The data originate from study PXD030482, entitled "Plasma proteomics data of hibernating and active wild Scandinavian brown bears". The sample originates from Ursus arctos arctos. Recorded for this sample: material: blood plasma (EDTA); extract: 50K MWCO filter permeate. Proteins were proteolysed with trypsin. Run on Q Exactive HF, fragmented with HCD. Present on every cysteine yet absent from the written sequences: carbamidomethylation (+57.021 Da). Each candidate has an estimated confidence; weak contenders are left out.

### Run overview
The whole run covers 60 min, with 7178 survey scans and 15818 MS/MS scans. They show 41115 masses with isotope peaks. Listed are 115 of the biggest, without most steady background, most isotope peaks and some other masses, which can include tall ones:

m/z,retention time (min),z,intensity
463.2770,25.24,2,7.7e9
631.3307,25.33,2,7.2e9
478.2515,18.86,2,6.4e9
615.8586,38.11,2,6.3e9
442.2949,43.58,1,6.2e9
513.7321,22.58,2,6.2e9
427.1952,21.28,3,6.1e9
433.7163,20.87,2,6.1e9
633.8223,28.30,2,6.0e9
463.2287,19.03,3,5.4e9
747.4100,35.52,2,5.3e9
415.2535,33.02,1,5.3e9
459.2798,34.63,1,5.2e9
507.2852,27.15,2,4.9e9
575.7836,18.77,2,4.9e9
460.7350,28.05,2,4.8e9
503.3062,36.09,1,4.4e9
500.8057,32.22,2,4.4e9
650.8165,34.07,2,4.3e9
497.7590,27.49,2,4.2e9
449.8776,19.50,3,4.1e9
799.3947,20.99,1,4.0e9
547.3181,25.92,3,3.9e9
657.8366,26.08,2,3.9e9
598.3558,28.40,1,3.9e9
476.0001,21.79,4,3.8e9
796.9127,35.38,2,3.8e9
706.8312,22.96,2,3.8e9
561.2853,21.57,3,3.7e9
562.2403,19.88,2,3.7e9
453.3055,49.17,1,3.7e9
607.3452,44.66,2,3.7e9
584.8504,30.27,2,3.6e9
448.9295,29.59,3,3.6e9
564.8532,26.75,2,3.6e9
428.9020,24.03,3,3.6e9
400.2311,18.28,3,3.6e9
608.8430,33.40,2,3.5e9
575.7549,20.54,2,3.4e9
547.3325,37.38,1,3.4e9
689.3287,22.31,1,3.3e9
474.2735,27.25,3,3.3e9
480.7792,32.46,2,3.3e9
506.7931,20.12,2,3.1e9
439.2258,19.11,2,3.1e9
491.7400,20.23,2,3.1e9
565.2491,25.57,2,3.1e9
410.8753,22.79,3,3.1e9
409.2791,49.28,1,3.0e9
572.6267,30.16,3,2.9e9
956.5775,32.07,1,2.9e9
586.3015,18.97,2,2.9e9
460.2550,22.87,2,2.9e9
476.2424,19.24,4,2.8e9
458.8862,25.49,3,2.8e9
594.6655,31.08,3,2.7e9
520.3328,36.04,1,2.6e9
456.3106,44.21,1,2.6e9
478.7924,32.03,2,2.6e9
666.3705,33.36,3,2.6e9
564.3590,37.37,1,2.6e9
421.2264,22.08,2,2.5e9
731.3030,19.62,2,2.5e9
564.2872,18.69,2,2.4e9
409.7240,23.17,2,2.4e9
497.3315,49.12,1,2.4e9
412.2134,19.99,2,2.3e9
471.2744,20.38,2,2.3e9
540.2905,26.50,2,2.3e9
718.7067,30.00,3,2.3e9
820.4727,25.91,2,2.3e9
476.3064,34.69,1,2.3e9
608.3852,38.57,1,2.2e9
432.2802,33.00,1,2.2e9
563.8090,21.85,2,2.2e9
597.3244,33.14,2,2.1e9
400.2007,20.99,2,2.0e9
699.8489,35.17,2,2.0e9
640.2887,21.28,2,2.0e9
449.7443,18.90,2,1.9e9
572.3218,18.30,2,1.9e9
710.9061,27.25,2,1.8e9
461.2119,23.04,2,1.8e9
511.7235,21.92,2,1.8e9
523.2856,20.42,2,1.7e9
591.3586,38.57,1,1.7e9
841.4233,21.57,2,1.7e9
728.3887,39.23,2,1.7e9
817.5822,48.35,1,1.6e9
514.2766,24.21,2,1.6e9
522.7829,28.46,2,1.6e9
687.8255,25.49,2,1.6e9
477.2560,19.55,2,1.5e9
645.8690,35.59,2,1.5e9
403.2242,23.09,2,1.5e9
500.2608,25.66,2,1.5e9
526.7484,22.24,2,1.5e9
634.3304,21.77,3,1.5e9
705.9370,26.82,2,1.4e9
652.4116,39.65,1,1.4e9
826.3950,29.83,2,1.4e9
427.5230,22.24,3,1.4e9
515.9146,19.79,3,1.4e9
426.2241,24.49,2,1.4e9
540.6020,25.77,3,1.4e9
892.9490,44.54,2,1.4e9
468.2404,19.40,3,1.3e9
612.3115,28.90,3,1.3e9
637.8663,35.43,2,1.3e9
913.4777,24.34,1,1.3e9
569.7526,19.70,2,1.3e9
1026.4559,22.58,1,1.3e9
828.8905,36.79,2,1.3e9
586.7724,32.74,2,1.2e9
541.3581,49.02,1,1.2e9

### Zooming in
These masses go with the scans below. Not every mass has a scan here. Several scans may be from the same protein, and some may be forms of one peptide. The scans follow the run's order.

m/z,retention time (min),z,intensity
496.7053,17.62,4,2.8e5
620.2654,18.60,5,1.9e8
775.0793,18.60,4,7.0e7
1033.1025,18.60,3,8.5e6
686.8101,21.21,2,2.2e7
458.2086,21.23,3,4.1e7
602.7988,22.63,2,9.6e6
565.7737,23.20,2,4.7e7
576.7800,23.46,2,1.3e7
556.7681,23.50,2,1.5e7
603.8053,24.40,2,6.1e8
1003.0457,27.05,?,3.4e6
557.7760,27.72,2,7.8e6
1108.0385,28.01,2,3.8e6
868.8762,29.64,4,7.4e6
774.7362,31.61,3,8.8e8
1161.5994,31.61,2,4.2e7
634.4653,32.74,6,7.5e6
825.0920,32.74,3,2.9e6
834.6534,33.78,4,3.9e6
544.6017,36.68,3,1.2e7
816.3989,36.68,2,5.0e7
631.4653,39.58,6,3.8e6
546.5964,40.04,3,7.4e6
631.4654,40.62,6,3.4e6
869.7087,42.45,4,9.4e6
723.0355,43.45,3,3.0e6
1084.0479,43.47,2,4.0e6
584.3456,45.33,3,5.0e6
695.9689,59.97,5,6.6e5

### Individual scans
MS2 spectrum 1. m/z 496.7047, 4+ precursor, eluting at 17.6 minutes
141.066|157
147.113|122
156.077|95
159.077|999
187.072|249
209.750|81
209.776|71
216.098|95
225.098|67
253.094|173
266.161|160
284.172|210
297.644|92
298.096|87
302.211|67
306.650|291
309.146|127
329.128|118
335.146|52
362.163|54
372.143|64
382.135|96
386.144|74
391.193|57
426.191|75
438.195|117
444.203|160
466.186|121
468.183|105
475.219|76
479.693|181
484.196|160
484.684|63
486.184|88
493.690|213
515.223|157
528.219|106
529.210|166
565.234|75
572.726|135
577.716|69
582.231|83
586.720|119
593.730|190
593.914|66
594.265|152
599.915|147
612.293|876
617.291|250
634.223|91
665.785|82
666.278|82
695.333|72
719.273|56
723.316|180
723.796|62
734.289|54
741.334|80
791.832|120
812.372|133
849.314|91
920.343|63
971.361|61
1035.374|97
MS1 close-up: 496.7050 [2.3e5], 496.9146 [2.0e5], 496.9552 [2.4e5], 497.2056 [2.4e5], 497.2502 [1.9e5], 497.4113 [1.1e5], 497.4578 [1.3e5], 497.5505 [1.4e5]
Likeliest peptide: DASQHDHEDHAEPACHK [0.99]
Labelled peaks:
159.077: a2+
612.293: y5+
306.650: y5++
187.072: b2+
284.172: y2+
723.316: y6-H2O+
253.094: internal-HD
266.161: y2-H2O+
444.203: y3+
599.915: y15+++
812.372: y7+
147.113: y1+
466.186: internal-PACH
791.832: y13++
586.720: b10++
329.128: internal-PAC
528.219: y13+++
468.183: internal-SQHD
1035.374: b9+
382.135: internal-DHE
216.098: internal-SQ
298.096: internal-CH
665.785: y11++
741.334: y6+
475.219: y8++
426.191: y3-H2O+
577.716: b10-H2O++
225.098: internal-HD-CO
920.343: b8+
362.163: y6-H2O++

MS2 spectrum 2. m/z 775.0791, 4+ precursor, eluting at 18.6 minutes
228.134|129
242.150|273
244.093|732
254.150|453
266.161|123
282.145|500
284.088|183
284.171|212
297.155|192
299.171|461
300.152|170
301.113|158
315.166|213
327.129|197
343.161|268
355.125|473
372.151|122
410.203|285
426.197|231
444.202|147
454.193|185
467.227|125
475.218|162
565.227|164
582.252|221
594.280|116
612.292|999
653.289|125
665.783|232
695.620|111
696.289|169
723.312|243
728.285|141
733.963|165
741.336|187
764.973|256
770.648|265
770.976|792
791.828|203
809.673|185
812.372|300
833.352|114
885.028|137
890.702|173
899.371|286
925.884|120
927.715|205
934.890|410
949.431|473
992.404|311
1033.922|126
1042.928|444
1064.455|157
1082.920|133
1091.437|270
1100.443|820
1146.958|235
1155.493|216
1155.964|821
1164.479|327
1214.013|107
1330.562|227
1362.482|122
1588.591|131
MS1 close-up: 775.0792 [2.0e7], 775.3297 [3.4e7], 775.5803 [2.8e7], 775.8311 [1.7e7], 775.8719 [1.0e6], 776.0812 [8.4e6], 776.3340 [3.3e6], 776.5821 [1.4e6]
Relative to scan 1, the neutral mass is about 1113.50 Da heavier. The peaks in common include that scan's y2+, y3+, y5+, y6+, y7+, y8++, y11++ and y13++.
Likeliest peptide: EGLQGDAVQDTDASQHDHEDHAEPACHK [0.99]
Labelled peaks:
612.292: y5+
1155.964: y20-NH3++
1100.443: y19++
244.093: internal-QD
282.145: b3-H2O+
949.431: y8+
299.171: internal-GLQ
1042.928: y18++
934.890: y16++
1164.479: y20++
992.404: y17++
812.372: y7+
899.371: y15++
410.203: b4-H2O+
242.150: internal-LQ
1091.437: y19-H2O++
343.161: internal-VQD
665.783: y11++
1330.562: y11+
582.252: b6-H2O+
284.171: y2+
791.828: y13++
741.336: y6+
809.673: y21+++
890.702: y24+++
300.152: b3+
733.963: y19+++
475.218: y8++
301.113: internal-QGD
1064.455: y9+
444.202: y3+
228.134: internal-VQ
1033.922: y18-H2O++
467.227: b5-H2O+
653.289: b7-H2O+
266.161: y2-H2O+
372.151: internal-QGDA
925.884: y16-H2O++
833.352: y22+++
695.620: y18+++
1214.013: y21++

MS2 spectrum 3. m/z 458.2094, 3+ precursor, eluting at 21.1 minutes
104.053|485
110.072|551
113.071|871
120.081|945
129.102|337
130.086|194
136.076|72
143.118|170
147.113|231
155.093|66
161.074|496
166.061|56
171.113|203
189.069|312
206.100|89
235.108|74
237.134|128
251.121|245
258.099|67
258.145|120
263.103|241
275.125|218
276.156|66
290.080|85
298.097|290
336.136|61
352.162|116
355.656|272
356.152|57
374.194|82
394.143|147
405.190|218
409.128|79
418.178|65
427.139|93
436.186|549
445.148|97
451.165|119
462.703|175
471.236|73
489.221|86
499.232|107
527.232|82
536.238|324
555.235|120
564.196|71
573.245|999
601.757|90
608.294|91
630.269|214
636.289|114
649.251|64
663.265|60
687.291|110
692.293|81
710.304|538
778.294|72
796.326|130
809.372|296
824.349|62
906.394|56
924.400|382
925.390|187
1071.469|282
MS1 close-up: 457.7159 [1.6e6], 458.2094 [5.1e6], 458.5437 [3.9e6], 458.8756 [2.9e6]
Likeliest peptide: LGMFDVHHCEK [0.99]
Labelled peaks:
573.245: y4+
120.081: F immonium
110.072: H immonium
436.186: y3+
710.304: y5+
161.074: internal-GM-CO
104.053: M immonium
924.400: y7+
129.102: y1-H2O+
536.238: y8++
189.069: internal-GM
809.372: y6+
298.097: internal-HC
1071.469: y8+
355.656: y5++
263.103: internal-FD
147.113: y1+
275.125: internal-HH
405.190: y6++
630.269: y10++
171.113: b2+
130.086: y1-NH3+
462.703: y7++
143.118: a2+
394.143: internal-MFD
237.134: internal-VH
258.145: y2-H2O+
555.235: y4-H2O+
451.165: internal-GMFD
352.162: internal-DVH
499.232: internal-FDVH
427.139: internal-HCE
601.757: y9++
489.221: internal-DVHH
290.080: internal-CE
374.194: internal-VHH
527.232: y8-H2O++
692.293: y5-H2O+
409.128: internal-HCE-H2O
235.108: internal-FD-CO
564.196: internal-HHCE
276.156: y2+
418.178: y3-H2O+
336.136: internal-GMF
906.394: y7-H2O+

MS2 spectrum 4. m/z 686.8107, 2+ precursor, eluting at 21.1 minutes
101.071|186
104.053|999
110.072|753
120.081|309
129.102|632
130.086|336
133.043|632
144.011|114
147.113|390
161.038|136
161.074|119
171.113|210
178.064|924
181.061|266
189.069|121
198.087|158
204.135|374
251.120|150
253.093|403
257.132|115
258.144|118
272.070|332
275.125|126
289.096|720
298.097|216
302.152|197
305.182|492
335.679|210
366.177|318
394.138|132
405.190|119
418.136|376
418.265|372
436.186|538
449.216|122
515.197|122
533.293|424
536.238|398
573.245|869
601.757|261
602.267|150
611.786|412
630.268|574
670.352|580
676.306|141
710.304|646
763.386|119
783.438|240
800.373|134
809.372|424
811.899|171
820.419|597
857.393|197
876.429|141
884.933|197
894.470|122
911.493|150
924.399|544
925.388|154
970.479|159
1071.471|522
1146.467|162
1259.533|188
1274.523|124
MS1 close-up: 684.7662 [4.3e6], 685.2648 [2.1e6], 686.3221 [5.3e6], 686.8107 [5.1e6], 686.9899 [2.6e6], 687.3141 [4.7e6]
Same neutral mass as scan 3, at another charge and at about the same time. Shared peaks include that scan's y5+, y6+, y6++, y7+, y8+, y8++, y9++ and y10++.
Likeliest peptide: LGMFDVHHCEK [0.99]
Labelled peaks:
104.053: M immonium
573.245: y4+
110.072: H immonium
710.304: y5+
129.102: y1-H2O+
133.043: C(cam) immonium
630.268: y10++
924.399: y7+
436.186: y3+
1071.471: y8+
809.372: y6+
536.238: y8++
147.113: y1+
130.086: y1-NH3+
120.081: F immonium
601.757: y9++
298.097: internal-HC
171.113: b2+
302.152: b3+
1259.533: y10+
800.373: b7+
275.125: internal-HH
189.069: internal-GM
161.074: internal-GM-CO
405.190: y6++
258.144: y2-H2O+
Apparently also in the isolation window: CQEPCRDTVQIHDITGK [z=3] - y2+ 204.135, b2+ 289.096, y3+ 305.182, b3+ 418.136, y4+ 418.265, y5+ 533.293, y6+ 670.352, y7+ 783.438, y8+ 911.493, b9+ 1146.467, b10+ 1274.523

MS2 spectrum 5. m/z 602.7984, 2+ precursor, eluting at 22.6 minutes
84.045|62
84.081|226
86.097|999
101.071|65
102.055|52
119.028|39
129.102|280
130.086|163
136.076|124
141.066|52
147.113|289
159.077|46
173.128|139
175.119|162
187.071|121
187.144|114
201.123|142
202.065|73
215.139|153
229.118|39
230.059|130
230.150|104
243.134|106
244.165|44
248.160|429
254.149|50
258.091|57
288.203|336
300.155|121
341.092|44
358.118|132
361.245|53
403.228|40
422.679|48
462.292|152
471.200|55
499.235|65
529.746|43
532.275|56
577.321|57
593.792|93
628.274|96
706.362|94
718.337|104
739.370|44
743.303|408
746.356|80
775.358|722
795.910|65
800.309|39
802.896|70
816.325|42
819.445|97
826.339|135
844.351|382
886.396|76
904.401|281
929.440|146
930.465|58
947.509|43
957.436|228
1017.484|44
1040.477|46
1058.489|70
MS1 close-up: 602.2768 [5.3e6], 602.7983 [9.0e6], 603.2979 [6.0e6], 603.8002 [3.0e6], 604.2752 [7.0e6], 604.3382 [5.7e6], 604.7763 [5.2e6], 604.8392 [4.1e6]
Likeliest peptide: no reliable match

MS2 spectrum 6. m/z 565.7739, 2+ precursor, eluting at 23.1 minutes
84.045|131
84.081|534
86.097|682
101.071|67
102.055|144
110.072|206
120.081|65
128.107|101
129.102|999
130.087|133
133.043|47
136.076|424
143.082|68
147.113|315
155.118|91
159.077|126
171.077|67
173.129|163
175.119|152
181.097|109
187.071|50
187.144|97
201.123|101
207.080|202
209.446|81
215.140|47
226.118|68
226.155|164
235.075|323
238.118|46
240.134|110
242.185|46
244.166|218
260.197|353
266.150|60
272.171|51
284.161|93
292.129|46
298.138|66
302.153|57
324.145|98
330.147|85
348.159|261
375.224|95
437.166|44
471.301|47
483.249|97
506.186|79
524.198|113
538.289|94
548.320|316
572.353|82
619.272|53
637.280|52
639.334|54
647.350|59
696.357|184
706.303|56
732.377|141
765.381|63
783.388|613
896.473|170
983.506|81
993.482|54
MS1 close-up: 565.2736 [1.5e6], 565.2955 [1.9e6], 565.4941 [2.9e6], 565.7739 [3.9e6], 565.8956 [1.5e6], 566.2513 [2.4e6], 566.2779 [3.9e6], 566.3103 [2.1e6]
Likeliest peptide: M(ox)SISGTYDLK [0.99]
Labelled peaks:
129.102: y1-H2O+
86.097: L/I immonium
783.388: y7+
84.081: K-NH3 immonium
136.076: Y immonium
260.197: y2+
235.075: b2+
147.113: y1+
348.159: b3+
207.080: a2+
696.357: y6+
896.473: y8+
173.129: internal-SI-CO
130.087: y1-NH3+
159.077: internal-GT
201.123: internal-SI
483.249: y9-H2O++
375.224: y3+
538.289: y4+
284.161: b3-CH4SO+
330.147: b3-H2O+
983.506: y9+
171.077: b2-CH4SO+
765.381: y7-H2O+
639.334: y5+
242.185: y2-H2O+
437.166: internal-GTYD

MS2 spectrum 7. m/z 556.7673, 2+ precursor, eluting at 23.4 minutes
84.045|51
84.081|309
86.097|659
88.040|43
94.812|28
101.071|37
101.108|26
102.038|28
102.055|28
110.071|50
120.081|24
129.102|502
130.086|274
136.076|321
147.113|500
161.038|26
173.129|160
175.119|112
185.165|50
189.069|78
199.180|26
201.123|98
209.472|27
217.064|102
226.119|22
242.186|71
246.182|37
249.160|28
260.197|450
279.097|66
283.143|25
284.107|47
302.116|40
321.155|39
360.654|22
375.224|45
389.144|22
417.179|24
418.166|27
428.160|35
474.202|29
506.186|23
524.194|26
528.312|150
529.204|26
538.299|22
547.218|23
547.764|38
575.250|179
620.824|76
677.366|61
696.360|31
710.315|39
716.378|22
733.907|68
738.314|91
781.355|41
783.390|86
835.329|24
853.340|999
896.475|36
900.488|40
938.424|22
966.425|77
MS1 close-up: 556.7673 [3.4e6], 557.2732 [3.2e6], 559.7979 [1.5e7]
Compared with scan 6, this peptide measures about 18.01 Da lighter. The peaks in common include that scan's y1+, y2+, y3+, y6+, y7+ and y8+. Moved by the same mass: that scan's b2+ to 217.064.
Likeliest peptide: M(ox)S(-h2o)ISGTYDLK [0.90]
Labelled peaks:
853.340: b8+
86.097: L/I immonium
129.102: y1-H2O+
147.113: y1+
260.197: y2+
136.076: Y immonium
84.081: K-NH3 immonium
130.086: y1-NH3+
575.250: b6+
173.129: internal-IS-CO
217.064: b2+
201.123: internal-IS
738.314: b7+
783.390: y7+
189.069: a2+
966.425: b9+
242.186: y2-H2O+
279.097: internal-YD
375.224: y3+
88.040: D immonium
710.315: a7+
547.764: p-H2O++
896.475: y8+
696.360: y6+
474.202: b5+
101.108: K immonium
417.179: b4+
835.329: b8-H2O+
938.424: a9+

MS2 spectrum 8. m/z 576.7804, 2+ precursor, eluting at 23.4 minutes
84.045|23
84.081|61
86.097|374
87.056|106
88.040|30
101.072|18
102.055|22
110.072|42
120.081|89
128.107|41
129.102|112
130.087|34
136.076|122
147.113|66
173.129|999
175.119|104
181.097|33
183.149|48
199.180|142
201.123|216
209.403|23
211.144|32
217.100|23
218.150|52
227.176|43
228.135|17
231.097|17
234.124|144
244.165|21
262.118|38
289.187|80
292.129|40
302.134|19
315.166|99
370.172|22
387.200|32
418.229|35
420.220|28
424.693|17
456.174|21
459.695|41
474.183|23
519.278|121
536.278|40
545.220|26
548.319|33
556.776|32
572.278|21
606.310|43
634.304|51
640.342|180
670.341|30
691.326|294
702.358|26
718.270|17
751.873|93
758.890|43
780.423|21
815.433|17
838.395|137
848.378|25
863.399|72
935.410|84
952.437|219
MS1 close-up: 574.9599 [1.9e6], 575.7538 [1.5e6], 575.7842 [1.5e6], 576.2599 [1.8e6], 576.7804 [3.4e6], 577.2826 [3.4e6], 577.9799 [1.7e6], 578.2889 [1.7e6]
Likeliest peptide: SINFGDTEAAK [0.99]
Labelled peaks:
173.129: a2+
86.097: L/I immonium
691.326: y7+
952.437: y9+
201.123: b2+
234.124: internal-NF-CO
838.395: y8+
519.278: y5+
129.102: y1-H2O+
87.056: N immonium
315.166: b3+
120.081: F immonium
935.410: b9+
289.187: y3+
147.113: y1+
84.081: K-NH3 immonium
218.150: y2+
634.304: y6+
262.118: internal-NF
418.229: y4+
130.087: y1-NH3+
88.040: D immonium
84.045: E-H2O immonium
102.055: E immonium
302.134: internal-TEA
228.135: internal-IN
231.097: internal-TE

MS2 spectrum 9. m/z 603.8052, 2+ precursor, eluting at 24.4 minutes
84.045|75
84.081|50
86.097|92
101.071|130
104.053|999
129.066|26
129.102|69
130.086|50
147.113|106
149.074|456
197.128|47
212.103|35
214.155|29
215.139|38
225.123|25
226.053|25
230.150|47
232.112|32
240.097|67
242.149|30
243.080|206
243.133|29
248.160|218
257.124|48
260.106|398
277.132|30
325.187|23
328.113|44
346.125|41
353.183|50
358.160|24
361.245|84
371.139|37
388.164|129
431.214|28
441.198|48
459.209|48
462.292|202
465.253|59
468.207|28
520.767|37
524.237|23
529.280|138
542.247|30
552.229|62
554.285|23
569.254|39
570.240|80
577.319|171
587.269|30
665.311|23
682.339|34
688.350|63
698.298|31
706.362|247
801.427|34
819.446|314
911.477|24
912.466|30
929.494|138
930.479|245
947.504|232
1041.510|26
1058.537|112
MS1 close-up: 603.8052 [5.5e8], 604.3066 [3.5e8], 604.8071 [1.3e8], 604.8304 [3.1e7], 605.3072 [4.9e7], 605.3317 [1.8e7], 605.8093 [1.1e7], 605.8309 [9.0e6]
Likeliest peptide: MQQLEDTLTK [0.99]
Labelled peaks:
104.053: M immonium
260.106: b2+
819.446: y7+
706.362: y6+
930.479: y8-NH3+
947.504: y8+
248.160: y2+
243.080: b2-NH3+
462.292: y4+
577.319: y5+
929.494: y8-H2O+
529.280: y9-H2O++
101.071: Q immonium
388.164: b3+
1058.537: y9-NH3+
147.113: y1+
86.097: L/I immonium
361.245: y3+
84.045: E-H2O immonium
129.102: y1-H2O+
688.350: y6-H2O+
465.253: y8-H2O++
130.086: y1-NH3+
84.081: K-NH3 immonium
257.124: internal-QQ
459.209: internal-LEDT
230.150: y2-H2O+
197.128: internal-TL-H2O
328.113: internal-EDT-H2O
346.125: internal-EDT
215.139: internal-TL
371.139: b3-NH3+
232.112: a2+
242.149: internal-QL
243.133: internal-LE
214.155: internal-QL-CO
431.214: internal-DTLT
225.123: internal-LE-H2O
358.160: internal-LED

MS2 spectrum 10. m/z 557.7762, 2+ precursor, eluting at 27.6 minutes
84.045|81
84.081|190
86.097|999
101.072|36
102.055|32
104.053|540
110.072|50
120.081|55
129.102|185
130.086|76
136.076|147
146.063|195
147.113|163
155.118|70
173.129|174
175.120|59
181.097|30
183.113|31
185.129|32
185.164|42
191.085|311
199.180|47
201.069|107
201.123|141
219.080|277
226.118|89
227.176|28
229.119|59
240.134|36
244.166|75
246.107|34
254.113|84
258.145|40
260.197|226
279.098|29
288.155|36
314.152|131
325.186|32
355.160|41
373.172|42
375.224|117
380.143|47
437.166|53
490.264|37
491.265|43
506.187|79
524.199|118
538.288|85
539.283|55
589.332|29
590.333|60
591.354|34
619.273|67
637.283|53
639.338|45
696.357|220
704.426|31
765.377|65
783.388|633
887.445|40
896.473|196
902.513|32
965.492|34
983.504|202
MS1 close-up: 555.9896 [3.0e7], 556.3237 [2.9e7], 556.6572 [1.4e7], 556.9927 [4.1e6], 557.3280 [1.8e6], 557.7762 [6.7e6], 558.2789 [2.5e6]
Compared with scan 6, the neutral mass is about 16.00 Da lighter. The peaks in common include that scan's y2+, y3+, y4+, y5+, y6+, y7+, y8+ and y9+. Moved by the same mass: that scan's b2+ to 219.080.
Likeliest peptide: MSISGTYDLK [0.99]
Labelled peaks:
86.097: L/I immonium
783.388: y7+
104.053: M immonium
191.085: a2+
219.080: b2+
260.197: y2+
696.357: y6+
983.504: y9+
896.473: y8+
84.081: K-NH3 immonium
129.102: y1-H2O+
173.129: internal-SI-CO
147.113: y1+
136.076: Y immonium
201.123: internal-SI
314.152: b3-H2O+
375.224: y3+
201.069: b2-H2O+
538.288: y4+
130.086: y1-NH3+
765.377: y7-H2O+
229.119: internal-DL
437.166: internal-GTYD
380.143: internal-TYD
639.338: y5+
258.145: internal-ISG
240.134: internal-ISG-H2O
288.155: internal-SIS
965.492: y9-H2O+
246.107: internal-SGT
183.113: internal-SI-H2O
279.098: internal-YD

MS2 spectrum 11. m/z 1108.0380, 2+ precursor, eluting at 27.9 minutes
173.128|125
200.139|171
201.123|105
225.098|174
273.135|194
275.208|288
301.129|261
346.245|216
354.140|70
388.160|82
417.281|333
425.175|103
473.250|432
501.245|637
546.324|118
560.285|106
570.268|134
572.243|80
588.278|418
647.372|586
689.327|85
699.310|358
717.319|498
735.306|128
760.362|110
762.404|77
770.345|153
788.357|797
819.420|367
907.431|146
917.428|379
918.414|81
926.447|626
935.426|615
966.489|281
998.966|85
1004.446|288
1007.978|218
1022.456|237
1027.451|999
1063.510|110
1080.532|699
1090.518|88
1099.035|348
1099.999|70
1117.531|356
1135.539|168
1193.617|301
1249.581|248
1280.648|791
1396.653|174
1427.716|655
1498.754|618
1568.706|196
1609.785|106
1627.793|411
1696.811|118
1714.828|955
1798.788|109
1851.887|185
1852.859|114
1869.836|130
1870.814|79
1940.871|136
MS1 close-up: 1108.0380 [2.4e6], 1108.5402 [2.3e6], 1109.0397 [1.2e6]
Likeliest peptide: SLYHSEAFSINFGDTEAAKK [0.99]
Labelled peaks:
1714.828: y16+
788.357: b7+
1280.648: y12+
1080.532: y10+
1427.716: y13+
501.245: b4+
926.447: y17++
1498.754: y14+
935.426: b8+
647.372: y6+
717.319: b6+
473.250: a4+
588.278: b5+
1627.793: y15+
819.420: y8+
699.310: b6-H2O+
1117.531: b10-H2O+
1099.035: p-H2O++
417.281: y4+
1193.617: y11+
275.208: y2+
1004.446: b9-H2O+
966.489: y9+
301.129: internal-YH
1249.581: b11+
1022.456: b9+
1007.978: y18++
346.245: y3+
1568.706: b14+
273.135: internal-YH-CO
1851.887: y17+
225.098: internal-HS
1396.653: b12+
200.139: internal-AK
1135.539: b10+
770.345: b7-H2O+
907.431: a8+
1940.871: b18+
570.268: b5-H2O+
1869.836: b17+
173.128: a2+
546.324: y5+
1696.811: y16-H2O+
760.362: a7+
1063.510: y10-NH3+
1798.788: b16+
1609.785: y15-H2O+
560.285: a5+
201.123: b2+
425.175: internal-HSEA
998.966: y18-H2O++
689.327: a6+
388.160: internal-YHS
762.404: y7+
354.140: internal-HSE

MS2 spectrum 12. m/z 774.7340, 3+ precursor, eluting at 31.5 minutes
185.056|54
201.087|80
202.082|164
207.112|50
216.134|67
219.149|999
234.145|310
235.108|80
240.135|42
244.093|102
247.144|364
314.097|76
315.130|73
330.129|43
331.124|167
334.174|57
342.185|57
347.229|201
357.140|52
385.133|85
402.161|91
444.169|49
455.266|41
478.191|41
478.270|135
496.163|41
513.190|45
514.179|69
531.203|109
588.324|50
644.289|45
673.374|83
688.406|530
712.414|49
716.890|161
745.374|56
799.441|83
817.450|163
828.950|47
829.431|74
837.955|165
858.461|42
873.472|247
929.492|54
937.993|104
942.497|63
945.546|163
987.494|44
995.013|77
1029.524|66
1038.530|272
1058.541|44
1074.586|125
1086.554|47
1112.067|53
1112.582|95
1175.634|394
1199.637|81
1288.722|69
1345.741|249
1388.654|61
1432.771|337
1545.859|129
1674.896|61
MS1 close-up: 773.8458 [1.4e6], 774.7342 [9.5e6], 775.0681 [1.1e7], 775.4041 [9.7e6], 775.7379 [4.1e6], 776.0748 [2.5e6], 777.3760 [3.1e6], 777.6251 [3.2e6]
Likeliest peptide: VFSNEAELSGITEKEPLMLSK [0.99]
Labelled peaks:
219.149: a2+
688.406: y6+
1175.634: y10+
247.144: b2+
1432.771: y13+
234.145: y2+
1038.530: y19++
1345.741: y12+
873.472: y16++
347.229: y3+
331.124: internal-SNE
837.955: y15++
202.082: internal-SN
817.450: y7+
945.546: y8+
716.890: y13++
478.270: y4+
1545.859: y14+
1074.586: y9+
937.993: y17++
244.093: internal-NE
402.161: internal-SNEA
799.441: y7-H2O+
673.374: y12++
201.087: internal-EA
235.108: internal-FS
995.013: y18++
315.130: internal-NEA
1288.722: y11+
216.134: y2-H2O+
1029.524: y19-H2O++
1674.896: y15+
334.174: b3+
342.185: internal-PLM
1112.067: y20++
207.112: internal-FS-CO
588.324: y10++
828.950: y15-H2O++
330.129: internal-EAE
478.191: internal-FSNE
455.266: internal-PLML

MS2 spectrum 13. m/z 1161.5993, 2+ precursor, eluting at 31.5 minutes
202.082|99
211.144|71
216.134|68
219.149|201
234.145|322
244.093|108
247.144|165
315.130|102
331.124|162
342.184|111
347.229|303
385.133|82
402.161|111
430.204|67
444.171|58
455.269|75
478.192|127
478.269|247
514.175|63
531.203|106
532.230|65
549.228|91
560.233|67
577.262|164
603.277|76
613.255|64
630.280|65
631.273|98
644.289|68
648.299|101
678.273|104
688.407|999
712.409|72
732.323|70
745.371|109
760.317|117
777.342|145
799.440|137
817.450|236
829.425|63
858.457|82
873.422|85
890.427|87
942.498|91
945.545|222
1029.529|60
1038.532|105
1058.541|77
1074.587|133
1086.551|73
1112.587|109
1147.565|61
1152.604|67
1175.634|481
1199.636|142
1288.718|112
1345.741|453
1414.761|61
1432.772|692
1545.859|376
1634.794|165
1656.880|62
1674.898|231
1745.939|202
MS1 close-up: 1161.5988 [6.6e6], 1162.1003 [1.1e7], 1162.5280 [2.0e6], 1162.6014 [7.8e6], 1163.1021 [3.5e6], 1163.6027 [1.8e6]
Same neutral mass as scan 12, in a different charge state and at about the same time. Shared peaks include scan 12's y9+, y10+, y11+, y12+, y13+, y14+, y15+ and y19++.
Likeliest peptide: VFSNEAELSGITEKEPLMLSK [0.99]
Labelled peaks:
688.407: y6+
1432.772: y13+
1175.634: y10+
1345.741: y12+
1545.859: y14+
234.145: y2+
347.229: y3+
478.269: y4+
817.450: y7+
1674.898: y15+
945.545: y8+
1745.939: y16+
219.149: a2+
247.144: b2+
1634.794: b15+
577.262: b5+
331.124: internal-SNE
777.342: b7+
799.440: y7-H2O+
1074.587: y9+
478.192: internal-FSNE
760.317: b7-NH3+
1288.718: y11+
402.161: internal-SNEA
342.184: internal-PLM
244.093: internal-NE
1038.532: y19++
315.130: internal-NEA
648.299: b6+
202.082: internal-SN
631.273: b6-NH3+
890.427: b8+
455.269: internal-PLML
211.144: internal-PL
216.134: y2-H2O+
430.204: b4-H2O+
560.233: b5-NH3+
1152.604: p-H2O++
1656.880: y15-H2O+
1147.565: b11+
1414.761: y13-H2O+
1029.529: y19-H2O++
444.171: internal-NEAE

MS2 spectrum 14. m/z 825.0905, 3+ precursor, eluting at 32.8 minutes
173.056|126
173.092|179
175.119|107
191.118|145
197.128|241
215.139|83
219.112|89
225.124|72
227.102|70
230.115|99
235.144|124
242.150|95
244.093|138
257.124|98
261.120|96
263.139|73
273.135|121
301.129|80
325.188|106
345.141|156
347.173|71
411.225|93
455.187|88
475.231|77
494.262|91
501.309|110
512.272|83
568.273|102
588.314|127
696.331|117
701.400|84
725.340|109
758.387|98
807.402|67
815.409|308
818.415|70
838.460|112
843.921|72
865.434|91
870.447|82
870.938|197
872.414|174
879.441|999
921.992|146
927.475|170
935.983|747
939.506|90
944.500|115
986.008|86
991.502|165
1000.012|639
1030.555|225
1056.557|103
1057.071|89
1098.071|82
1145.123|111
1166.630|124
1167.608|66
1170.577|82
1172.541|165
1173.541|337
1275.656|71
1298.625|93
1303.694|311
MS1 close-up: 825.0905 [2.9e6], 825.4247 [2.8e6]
Likeliest peptide: AFQQLLHTLNHPDNQLQLTAGN [0.99]
Labelled peaks:
879.441: b15++
935.983: b16++
1000.012: b17++
1303.694: b11+
815.409: b14++
197.128: internal-TL-H2O
870.938: b15-NH3++
173.092: internal-TA
927.475: b16-NH3++
991.502: b17-NH3++
345.141: y4-NH3+
191.118: a2+
244.093: y3-NH3+
588.314: b5+
173.056: y2-NH3+
1166.630: b10+
696.331: internal-PDNQLQ
838.460: b7+
1056.557: b18++
568.273: internal-PDNQL
230.115: internal-TAG
758.387: b13++
257.124: internal-QQ
261.120: y3+
242.150: internal-QL
939.506: b8+
219.112: b2+
455.187: internal-PDNQ
701.400: b6+
215.139: internal-TL
1170.577: y11+
1098.071: b19-H2O++
475.231: b4+
347.173: b3+
818.415: y15++

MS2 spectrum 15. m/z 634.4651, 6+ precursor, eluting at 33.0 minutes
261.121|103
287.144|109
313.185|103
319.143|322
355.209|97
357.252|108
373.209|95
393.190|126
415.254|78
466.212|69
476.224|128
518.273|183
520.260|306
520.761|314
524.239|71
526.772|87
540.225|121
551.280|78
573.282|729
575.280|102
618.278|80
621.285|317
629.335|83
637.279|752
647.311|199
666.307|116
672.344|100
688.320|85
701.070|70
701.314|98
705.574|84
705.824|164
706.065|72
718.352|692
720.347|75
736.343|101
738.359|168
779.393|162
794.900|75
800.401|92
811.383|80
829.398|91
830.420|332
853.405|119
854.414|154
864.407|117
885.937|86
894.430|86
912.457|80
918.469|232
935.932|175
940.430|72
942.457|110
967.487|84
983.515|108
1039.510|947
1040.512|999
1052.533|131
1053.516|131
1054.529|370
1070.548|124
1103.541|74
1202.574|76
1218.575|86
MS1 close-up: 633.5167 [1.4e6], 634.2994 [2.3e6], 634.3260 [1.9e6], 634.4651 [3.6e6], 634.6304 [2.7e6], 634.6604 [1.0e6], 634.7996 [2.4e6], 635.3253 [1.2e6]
Likeliest peptide: GKWEKPFEAEHTSVEDFHVDEHTTVQVPM(ox)MSR selected as M+2 [0.70] / GKWEKPFEAEHTSVEDFHVDEHTTVQVPMM(ox)SR selected as M+2 [0.10] / GKWEKPFEAEHTSVEDFHVDEHTTVQVP(ox)MMSR selected as M+2 [0.05]
Positional isomers that this scan does not fully resolve.
Labelled peaks for the leading candidate:
637.279: y5+
573.282: y5-CH4SO+
319.143: y5++
935.932: b16++
476.224: y4-CH4SO+
393.190: y3+
540.225: y4+
864.407: y7+
287.144: y5-CH4SO++
736.343: y6+
672.344: y6-CH4SO+
800.401: y7-CH4SO+
629.335: b5+
1202.574: b10+

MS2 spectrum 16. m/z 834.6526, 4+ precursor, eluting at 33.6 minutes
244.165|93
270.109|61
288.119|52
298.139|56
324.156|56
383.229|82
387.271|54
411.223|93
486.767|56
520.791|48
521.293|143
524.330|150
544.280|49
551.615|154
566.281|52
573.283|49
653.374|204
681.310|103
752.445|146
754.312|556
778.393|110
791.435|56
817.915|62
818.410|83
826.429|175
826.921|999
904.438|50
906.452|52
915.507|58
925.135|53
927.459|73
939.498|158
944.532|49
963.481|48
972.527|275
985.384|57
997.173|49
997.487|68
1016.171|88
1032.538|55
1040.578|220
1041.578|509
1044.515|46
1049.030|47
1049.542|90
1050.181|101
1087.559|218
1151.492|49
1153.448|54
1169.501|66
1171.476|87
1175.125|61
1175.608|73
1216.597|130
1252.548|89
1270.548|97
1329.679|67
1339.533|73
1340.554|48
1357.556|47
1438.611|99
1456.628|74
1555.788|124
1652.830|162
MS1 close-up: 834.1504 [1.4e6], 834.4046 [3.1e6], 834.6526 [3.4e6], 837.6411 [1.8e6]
Likeliest peptide: unassigned

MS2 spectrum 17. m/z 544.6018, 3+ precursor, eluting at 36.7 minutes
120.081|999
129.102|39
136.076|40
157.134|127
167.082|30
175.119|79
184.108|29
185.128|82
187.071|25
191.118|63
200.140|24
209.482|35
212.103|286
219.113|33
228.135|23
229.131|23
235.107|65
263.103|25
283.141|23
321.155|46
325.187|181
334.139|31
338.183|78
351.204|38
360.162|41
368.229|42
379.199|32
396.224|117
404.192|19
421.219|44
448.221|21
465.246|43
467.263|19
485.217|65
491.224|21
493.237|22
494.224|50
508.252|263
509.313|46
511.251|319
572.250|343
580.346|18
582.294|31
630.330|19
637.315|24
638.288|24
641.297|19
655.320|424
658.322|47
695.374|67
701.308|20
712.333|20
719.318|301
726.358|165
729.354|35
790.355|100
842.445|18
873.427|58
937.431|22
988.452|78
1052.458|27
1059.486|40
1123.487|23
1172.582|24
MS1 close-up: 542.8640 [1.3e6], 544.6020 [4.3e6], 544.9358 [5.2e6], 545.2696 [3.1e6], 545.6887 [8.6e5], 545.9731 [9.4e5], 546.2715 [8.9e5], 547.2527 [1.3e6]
Likeliest peptide: IAPNLADFAFSM(ox)YR [0.99]
Labelled peaks:
120.081: F immonium
655.320: y5-CH4SO+
572.250: y4+
511.251: internal-PNLAD
719.318: y5+
212.103: internal-PN
508.252: y4-CH4SO+
325.187: internal-PNL
726.358: y6-CH4SO+
157.134: a2+
396.224: b4+
790.355: y6+
185.128: b2+
175.119: y1+
988.452: y8-CH4SO+
338.183: y2+
695.374: b7+
235.107: internal-FS
485.217: y3+
191.118: internal-FA-CO
873.427: y7-CH4SO+
658.322: internal-PNLADF
509.313: b5+
321.155: y2-NH3+
421.219: y3-CH4SO+
368.229: a4+
360.162: y5++
1059.486: y9-CH4SO+
136.076: Y immonium
219.113: internal-FA
379.199: b4-NH3+
334.139: internal-ADF
184.108: internal-PN-CO
1052.458: y8+
187.071: internal-AD
263.103: internal-DF
1172.582: y10-CH4SO+
200.140: internal-NL-CO
228.135: internal-NL
1123.487: y9+
283.141: internal-APN
937.431: y7+
701.308: y5-H2O+
580.346: b6+
842.445: b8+

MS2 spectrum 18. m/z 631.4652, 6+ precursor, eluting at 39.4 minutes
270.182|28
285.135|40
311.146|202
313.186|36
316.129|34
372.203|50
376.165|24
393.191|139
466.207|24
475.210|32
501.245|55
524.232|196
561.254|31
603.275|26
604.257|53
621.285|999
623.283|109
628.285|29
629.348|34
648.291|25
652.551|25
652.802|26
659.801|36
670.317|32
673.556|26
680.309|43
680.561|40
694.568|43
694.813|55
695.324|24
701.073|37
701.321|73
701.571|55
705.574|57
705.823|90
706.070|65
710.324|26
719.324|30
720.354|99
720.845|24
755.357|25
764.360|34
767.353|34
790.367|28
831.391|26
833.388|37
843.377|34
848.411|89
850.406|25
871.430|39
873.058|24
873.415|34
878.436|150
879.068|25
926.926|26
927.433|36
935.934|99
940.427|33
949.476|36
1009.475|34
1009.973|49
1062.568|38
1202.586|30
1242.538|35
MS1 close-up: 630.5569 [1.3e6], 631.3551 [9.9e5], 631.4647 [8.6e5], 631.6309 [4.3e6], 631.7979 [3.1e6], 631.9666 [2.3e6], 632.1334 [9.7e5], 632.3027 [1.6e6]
Likeliest peptide: GKWEKPFEAEHTSVEDFHVDEHTTVQVPMMSR [0.99]
Labelled peaks:
621.285: y5+
311.146: y5++
524.232: y4+
393.191: y3+
720.354: y6+
935.934: b16++
848.411: y7+
501.245: b4+
604.257: y5-NH3+
372.203: b3+
1009.973: b17++ isotope
285.135: internal-FH
833.388: b21+++
927.433: b16-H2O++ isotope
1009.475: b17++
629.348: b5+
316.129: internal-WE
764.360: b13++
670.317: b11++
1202.586: b10+
790.367: b20+++
926.926: b16-H2O++
831.391: y7-NH3+
603.275: y5-H2O+
879.068: b22+++
755.357: b13-H2O++
376.165: y3-NH3+
720.845: b12++

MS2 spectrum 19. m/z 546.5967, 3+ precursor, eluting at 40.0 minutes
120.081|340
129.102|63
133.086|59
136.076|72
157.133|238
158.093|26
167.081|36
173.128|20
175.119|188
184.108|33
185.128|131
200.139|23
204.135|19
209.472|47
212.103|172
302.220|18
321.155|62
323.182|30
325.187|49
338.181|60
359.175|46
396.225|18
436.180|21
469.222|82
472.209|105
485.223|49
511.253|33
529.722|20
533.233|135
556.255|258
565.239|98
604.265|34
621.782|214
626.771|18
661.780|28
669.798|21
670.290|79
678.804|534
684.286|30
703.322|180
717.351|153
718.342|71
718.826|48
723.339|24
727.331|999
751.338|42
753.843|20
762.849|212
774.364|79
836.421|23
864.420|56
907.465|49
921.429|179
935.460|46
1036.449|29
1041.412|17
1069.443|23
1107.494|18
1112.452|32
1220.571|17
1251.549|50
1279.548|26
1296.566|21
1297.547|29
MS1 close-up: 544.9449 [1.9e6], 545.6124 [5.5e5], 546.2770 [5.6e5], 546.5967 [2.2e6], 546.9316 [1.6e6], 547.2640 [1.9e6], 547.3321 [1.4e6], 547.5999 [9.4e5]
Relative to scan 17, the neutral mass is about 5.98 Da heavier. Recurring here: that scan's b2+, b4+, y1+ and y2+.
Likeliest peptide: IAPNLADFAFSMYR + a sodium ion in place of a proton (+21.982 Da) (site open) [0.90]
Labelled peaks:
727.331: y12++
678.804: y11++
120.081: F immonium
556.255: y4+
157.133: a2+
621.782: y10++
762.849: y13++
175.119: y1+
703.322: y5+
921.429: y7+
212.103: internal-PN
717.351: b7+
533.233: internal-PNLAD(na)
185.128: b2+
565.239: y9++
469.222: y3+
774.364: y6+
670.290: y11-NH3++
136.076: Y immonium
321.155: y2-NH3+
338.181: y2+
864.420: b8+
907.465: a9+
485.223: y12+++
325.187: internal-PNL
935.460: b9+
184.108: internal-PN-CO
1112.452: y9-NH3+
158.093: y1-NH3+
836.421: a8+
669.798: y11-H2O++
436.180: internal-NLAD(na)
753.843: y13-H2O++
529.722: y8++
396.225: b4+
1041.412: y8-NH3+

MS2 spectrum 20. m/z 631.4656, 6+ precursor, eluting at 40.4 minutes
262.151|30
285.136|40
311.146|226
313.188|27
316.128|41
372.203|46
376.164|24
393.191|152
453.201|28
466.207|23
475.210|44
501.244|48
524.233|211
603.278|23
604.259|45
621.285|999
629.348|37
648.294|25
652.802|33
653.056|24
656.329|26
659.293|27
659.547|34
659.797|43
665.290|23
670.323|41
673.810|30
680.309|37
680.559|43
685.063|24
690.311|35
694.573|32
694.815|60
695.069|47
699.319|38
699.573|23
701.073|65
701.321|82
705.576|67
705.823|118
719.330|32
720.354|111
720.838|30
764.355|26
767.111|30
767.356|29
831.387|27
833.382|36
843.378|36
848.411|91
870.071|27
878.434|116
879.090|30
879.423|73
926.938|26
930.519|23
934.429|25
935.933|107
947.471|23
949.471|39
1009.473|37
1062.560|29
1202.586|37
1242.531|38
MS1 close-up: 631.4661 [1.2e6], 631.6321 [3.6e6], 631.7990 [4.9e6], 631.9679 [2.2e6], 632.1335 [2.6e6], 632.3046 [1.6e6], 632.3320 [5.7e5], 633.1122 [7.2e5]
Same precursor as scan 18. Shared peaks include scan 18's b17++, b21+++, y3+, y4+, y5+, y5++, y6+ and y7+.
Likeliest peptide: GKWEKPFEAEHTSVEDFHVDEHTTVQVPMMSR [0.99]
Labelled peaks:
621.285: y5+
311.146: y5++
524.233: y4+
393.191: y3+
720.354: y6+
935.933: b16++
848.411: y7+
501.244: b4+
372.203: b3+
604.259: y5-NH3+
670.323: b11++
316.128: internal-WE
285.136: internal-FH
629.348: b5+
1202.586: b10+
1009.473: b17++
833.382: b21+++
262.151: y2+
831.387: y7-NH3+
926.938: b16-H2O++
764.355: b13++
376.164: y3-NH3+
603.278: y5-H2O+
947.471: y8+

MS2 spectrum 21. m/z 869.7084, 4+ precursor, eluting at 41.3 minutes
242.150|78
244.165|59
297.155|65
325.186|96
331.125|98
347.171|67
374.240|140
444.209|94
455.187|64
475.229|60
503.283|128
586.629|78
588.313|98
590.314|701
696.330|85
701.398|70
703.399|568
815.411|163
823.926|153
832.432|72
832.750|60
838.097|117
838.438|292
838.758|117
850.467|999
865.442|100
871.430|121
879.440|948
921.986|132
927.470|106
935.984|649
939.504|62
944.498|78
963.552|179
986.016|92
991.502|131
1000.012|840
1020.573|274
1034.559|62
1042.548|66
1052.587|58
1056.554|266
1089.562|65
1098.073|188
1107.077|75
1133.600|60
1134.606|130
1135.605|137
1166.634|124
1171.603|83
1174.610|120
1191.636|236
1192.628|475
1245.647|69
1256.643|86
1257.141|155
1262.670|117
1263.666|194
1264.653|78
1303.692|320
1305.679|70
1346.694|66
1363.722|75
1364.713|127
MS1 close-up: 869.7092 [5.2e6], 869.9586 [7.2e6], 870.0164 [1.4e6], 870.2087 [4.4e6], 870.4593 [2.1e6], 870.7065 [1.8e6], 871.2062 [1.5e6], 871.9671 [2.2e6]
Against scan 14, this peptide measures about 1002.55 Da heavier. Recurring here: that scan's b8+, b10+, b11+, b14++, b15++, b16++, b17++ and b18++. Moved by the same mass: that scan's y3+ to 1263.666 (y12+ here).
Likeliest peptide: AFQQLLHTLNHPDNQLQLTAGN(deam)GLFISENIK [0.70] / AFQQLLHTLNHPDNQLQLTAGNGLFISENIK selected as M+1 [0.25]
The 1 Da shift has two readings: isotope or deamidation.
Labelled peaks for the leading candidate:
850.467: y7+
879.440: b15++
1000.012: b17++
590.314: y5+
935.984: b16++
703.399: y6+
1192.628: y11+
1303.692: b11+
1020.573: y9+
1056.554: b18++
1263.666: y12+
1098.073: b19-H2O++
963.552: y8+
815.411: b14++
1257.141: b23++
374.240: y3+
1135.605: y10+
991.502: b17-NH3++
503.283: y4+
1364.713: y13+
1166.634: b10+
1174.610: y11-H2O+
927.470: b16-NH3++
865.442: p-NH3++++
588.313: b5+
331.125: internal-SEN
444.209: internal-ISEN
696.330: internal-PDNQLQ
586.629: b15+++
242.150: internal-QL
1107.077: b19++
701.398: b6+
1245.647: y12-H2O+
347.171: b3+
1346.694: y13-H2O+
455.187: internal-PDNQ
939.504: b8+
475.229: b4+
1133.600: b20-H2O++
1052.587: b9+

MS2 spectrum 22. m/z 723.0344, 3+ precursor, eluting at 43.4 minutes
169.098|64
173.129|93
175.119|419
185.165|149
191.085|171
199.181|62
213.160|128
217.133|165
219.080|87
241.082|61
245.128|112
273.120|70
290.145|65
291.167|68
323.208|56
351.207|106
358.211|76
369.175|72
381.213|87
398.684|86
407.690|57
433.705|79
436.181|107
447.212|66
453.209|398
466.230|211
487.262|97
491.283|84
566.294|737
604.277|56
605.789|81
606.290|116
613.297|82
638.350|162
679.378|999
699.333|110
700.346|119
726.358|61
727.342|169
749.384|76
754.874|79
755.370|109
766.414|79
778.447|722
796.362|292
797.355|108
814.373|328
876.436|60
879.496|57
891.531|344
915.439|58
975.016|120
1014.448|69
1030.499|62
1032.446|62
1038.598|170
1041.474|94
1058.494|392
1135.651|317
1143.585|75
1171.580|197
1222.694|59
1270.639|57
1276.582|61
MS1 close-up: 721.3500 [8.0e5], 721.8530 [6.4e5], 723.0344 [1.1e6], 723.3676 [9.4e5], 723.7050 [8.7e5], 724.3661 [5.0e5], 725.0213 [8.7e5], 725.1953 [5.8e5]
Likeliest peptide: SMPPGVDFNSPFLVIIYDR [0.99]
Labelled peaks:
679.378: y5+
566.294: y4+
778.447: y6+
175.119: y1+
453.209: y3+
891.531: y7+
1135.651: y9+
466.230: internal-PPGVD
191.085: a2+
1038.598: y8+
217.133: internal-PF-CO
185.165: internal-LV-CO
213.160: internal-LV
975.016: y17++
245.128: internal-PF
436.181: y3-NH3+
381.213: y6-NH3++
219.080: b2+
613.297: internal-PPGVDF
358.211: internal-PFL
369.175: internal-PGVD
273.120: y2-NH3+
290.145: y2+
1032.446: b10+
1222.694: y10+

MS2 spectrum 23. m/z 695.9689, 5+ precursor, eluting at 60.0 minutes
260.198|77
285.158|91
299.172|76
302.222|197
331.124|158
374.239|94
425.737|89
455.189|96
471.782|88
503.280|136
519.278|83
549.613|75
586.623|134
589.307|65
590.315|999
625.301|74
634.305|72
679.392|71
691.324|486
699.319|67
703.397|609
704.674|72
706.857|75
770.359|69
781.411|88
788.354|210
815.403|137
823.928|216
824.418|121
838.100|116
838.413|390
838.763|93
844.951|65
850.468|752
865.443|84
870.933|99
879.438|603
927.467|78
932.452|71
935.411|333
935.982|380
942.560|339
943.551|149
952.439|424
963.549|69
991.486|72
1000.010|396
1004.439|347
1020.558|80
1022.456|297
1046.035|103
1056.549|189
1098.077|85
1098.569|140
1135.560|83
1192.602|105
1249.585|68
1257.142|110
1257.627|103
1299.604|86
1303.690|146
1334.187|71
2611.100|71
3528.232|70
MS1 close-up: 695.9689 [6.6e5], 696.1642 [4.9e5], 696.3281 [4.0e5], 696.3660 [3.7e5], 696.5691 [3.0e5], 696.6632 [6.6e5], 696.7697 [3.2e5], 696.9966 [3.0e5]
Likeliest peptide: AFQQLLHTLNHPDNQLQLTAGNGLFISENIK selected as M+1 [0.60] / AFQQLLHTLNHPDNQLQLTAGN(deam)GLFISENIK [0.30]
The 1 Da shift has two readings: isotope or deamidation.
Labelled peaks for the leading candidate:
590.315: y5+
850.468: y7+
703.397: y6+
879.438: b15++
1000.010: b17++
935.982: b16++
1056.549: b18++
331.124: internal-SEN
1303.690: b11+
1098.569: b19-NH3++
815.403: b14++
503.280: y4+
586.623: b15+++
838.100: b23+++
870.933: b15-NH3++
455.189: internal-PDNQ
374.239: y3+
425.737: y7++
1098.077: b19-H2O++
1020.558: y9+
927.467: b16-NH3++
260.198: y2+
991.486: b17-NH3++
963.549: y8+

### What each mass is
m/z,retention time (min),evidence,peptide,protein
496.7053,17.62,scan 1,DASQHDHEDHAEPACHK,Alpha-1-antitrypsin (A0A384CND2)
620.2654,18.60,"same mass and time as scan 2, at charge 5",EGLQGDAVQDTDASQHDHEDHAEPACHK,Alpha-1-antitrypsin (A0A384CND2)
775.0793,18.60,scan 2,EGLQGDAVQDTDASQHDHEDHAEPACHK,Alpha-1-antitrypsin (A0A384CND2)
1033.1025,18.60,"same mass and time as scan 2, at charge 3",EGLQGDAVQDTDASQHDHEDHAEPACHK,Alpha-1-antitrypsin (A0A384CND2)
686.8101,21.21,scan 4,LGMFDVHHCEK,Alpha-1-antitrypsin (A0A384CND2)
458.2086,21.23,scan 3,LGMFDVHHCEK,Alpha-1-antitrypsin (A0A384CND2)
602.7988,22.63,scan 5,unknown,-
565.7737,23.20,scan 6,M(ox)SISGTYDLK,Alpha-1-antitrypsin (A0A384CND2)
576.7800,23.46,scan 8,SINFGDTEAAK,Alpha-1-antitrypsin (A0A384CND2)
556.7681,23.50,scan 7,M(ox)S(-h2o)ISGTYDLK,Alpha-1-antitrypsin (A0A384CND2)
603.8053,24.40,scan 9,MQQLEDTLTK,Alpha-1-antitrypsin (A0A384CND2)
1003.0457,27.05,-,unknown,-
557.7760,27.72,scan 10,MSISGTYDLK,Alpha-1-antitrypsin (A0A384CND2)
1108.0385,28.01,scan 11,SLYHSEAFSINFGDTEAAKK,Alpha-1-antitrypsin (A0A384CND2)
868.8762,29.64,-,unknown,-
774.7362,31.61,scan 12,VFSNEAELSGITEKEPLMLSK,Alpha-1-antitrypsin (A0A384CND2)
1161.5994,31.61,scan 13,VFSNEAELSGITEKEPLMLSK,Alpha-1-antitrypsin (A0A384CND2)
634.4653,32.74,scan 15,GKWEKPFEAEHTSVEDFHVDEHTTVQVPM(ox)MSR selected as M+2 (site uncertain),Alpha-1-antitrypsin (A0A384CND2)
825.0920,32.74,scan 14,AFQQLLHTLNHPDNQLQLTAGN,Alpha-1-antitrypsin (A0A384CND2)
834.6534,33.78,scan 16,unknown,-
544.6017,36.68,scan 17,IAPNLADFAFSM(ox)YR,Alpha-1-antitrypsin (A0A384CND2)
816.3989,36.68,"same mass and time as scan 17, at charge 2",IAPNLADFAFSM(ox)YR,Alpha-1-antitrypsin (A0A384CND2)
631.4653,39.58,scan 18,GKWEKPFEAEHTSVEDFHVDEHTTVQVPMMSR,Alpha-1-antitrypsin (A0A384CND2)
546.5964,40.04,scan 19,"IAPNLADFAFSMYR and a sodium ion in place of a proton (+21.982 Da), position not fixed by the fragments",Alpha-1-antitrypsin (A0A384CND2)
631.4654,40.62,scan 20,GKWEKPFEAEHTSVEDFHVDEHTTVQVPMMSR,Alpha-1-antitrypsin (A0A384CND2)
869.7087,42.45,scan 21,AFQQLLHTLNHPDNQLQLTAGN(deam)GLFISENIK (uncertain),Alpha-1-antitrypsin (A0A384CND2)
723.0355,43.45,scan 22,SMPPGVDFNSPFLVIIYDR,Alpha-1-antitrypsin (A0A384CND2)
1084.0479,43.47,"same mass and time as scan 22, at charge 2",SMPPGVDFNSPFLVIIYDR,Alpha-1-antitrypsin (A0A384CND2)
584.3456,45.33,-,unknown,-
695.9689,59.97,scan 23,AFQQLLHTLNHPDNQLQLTAGNGLFISENIK selected as M+1 (uncertain),Alpha-1-antitrypsin (A0A384CND2)

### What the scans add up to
- Scans 1, 2, 3, 4, 6, 7, 8, 9, 10, 11, 12, 13, 14, 15, 17, 18, 19, 20, 21, 22 and 23: 13 peptides of Alpha-1-antitrypsin (LOC103669781, A0A384CND2, Ursus maritimus). These scans cover residues 25-66, 122-152, 163-182, 219-261, 287-296, 318-327, 338-358 and 386-404 of its 421 residues.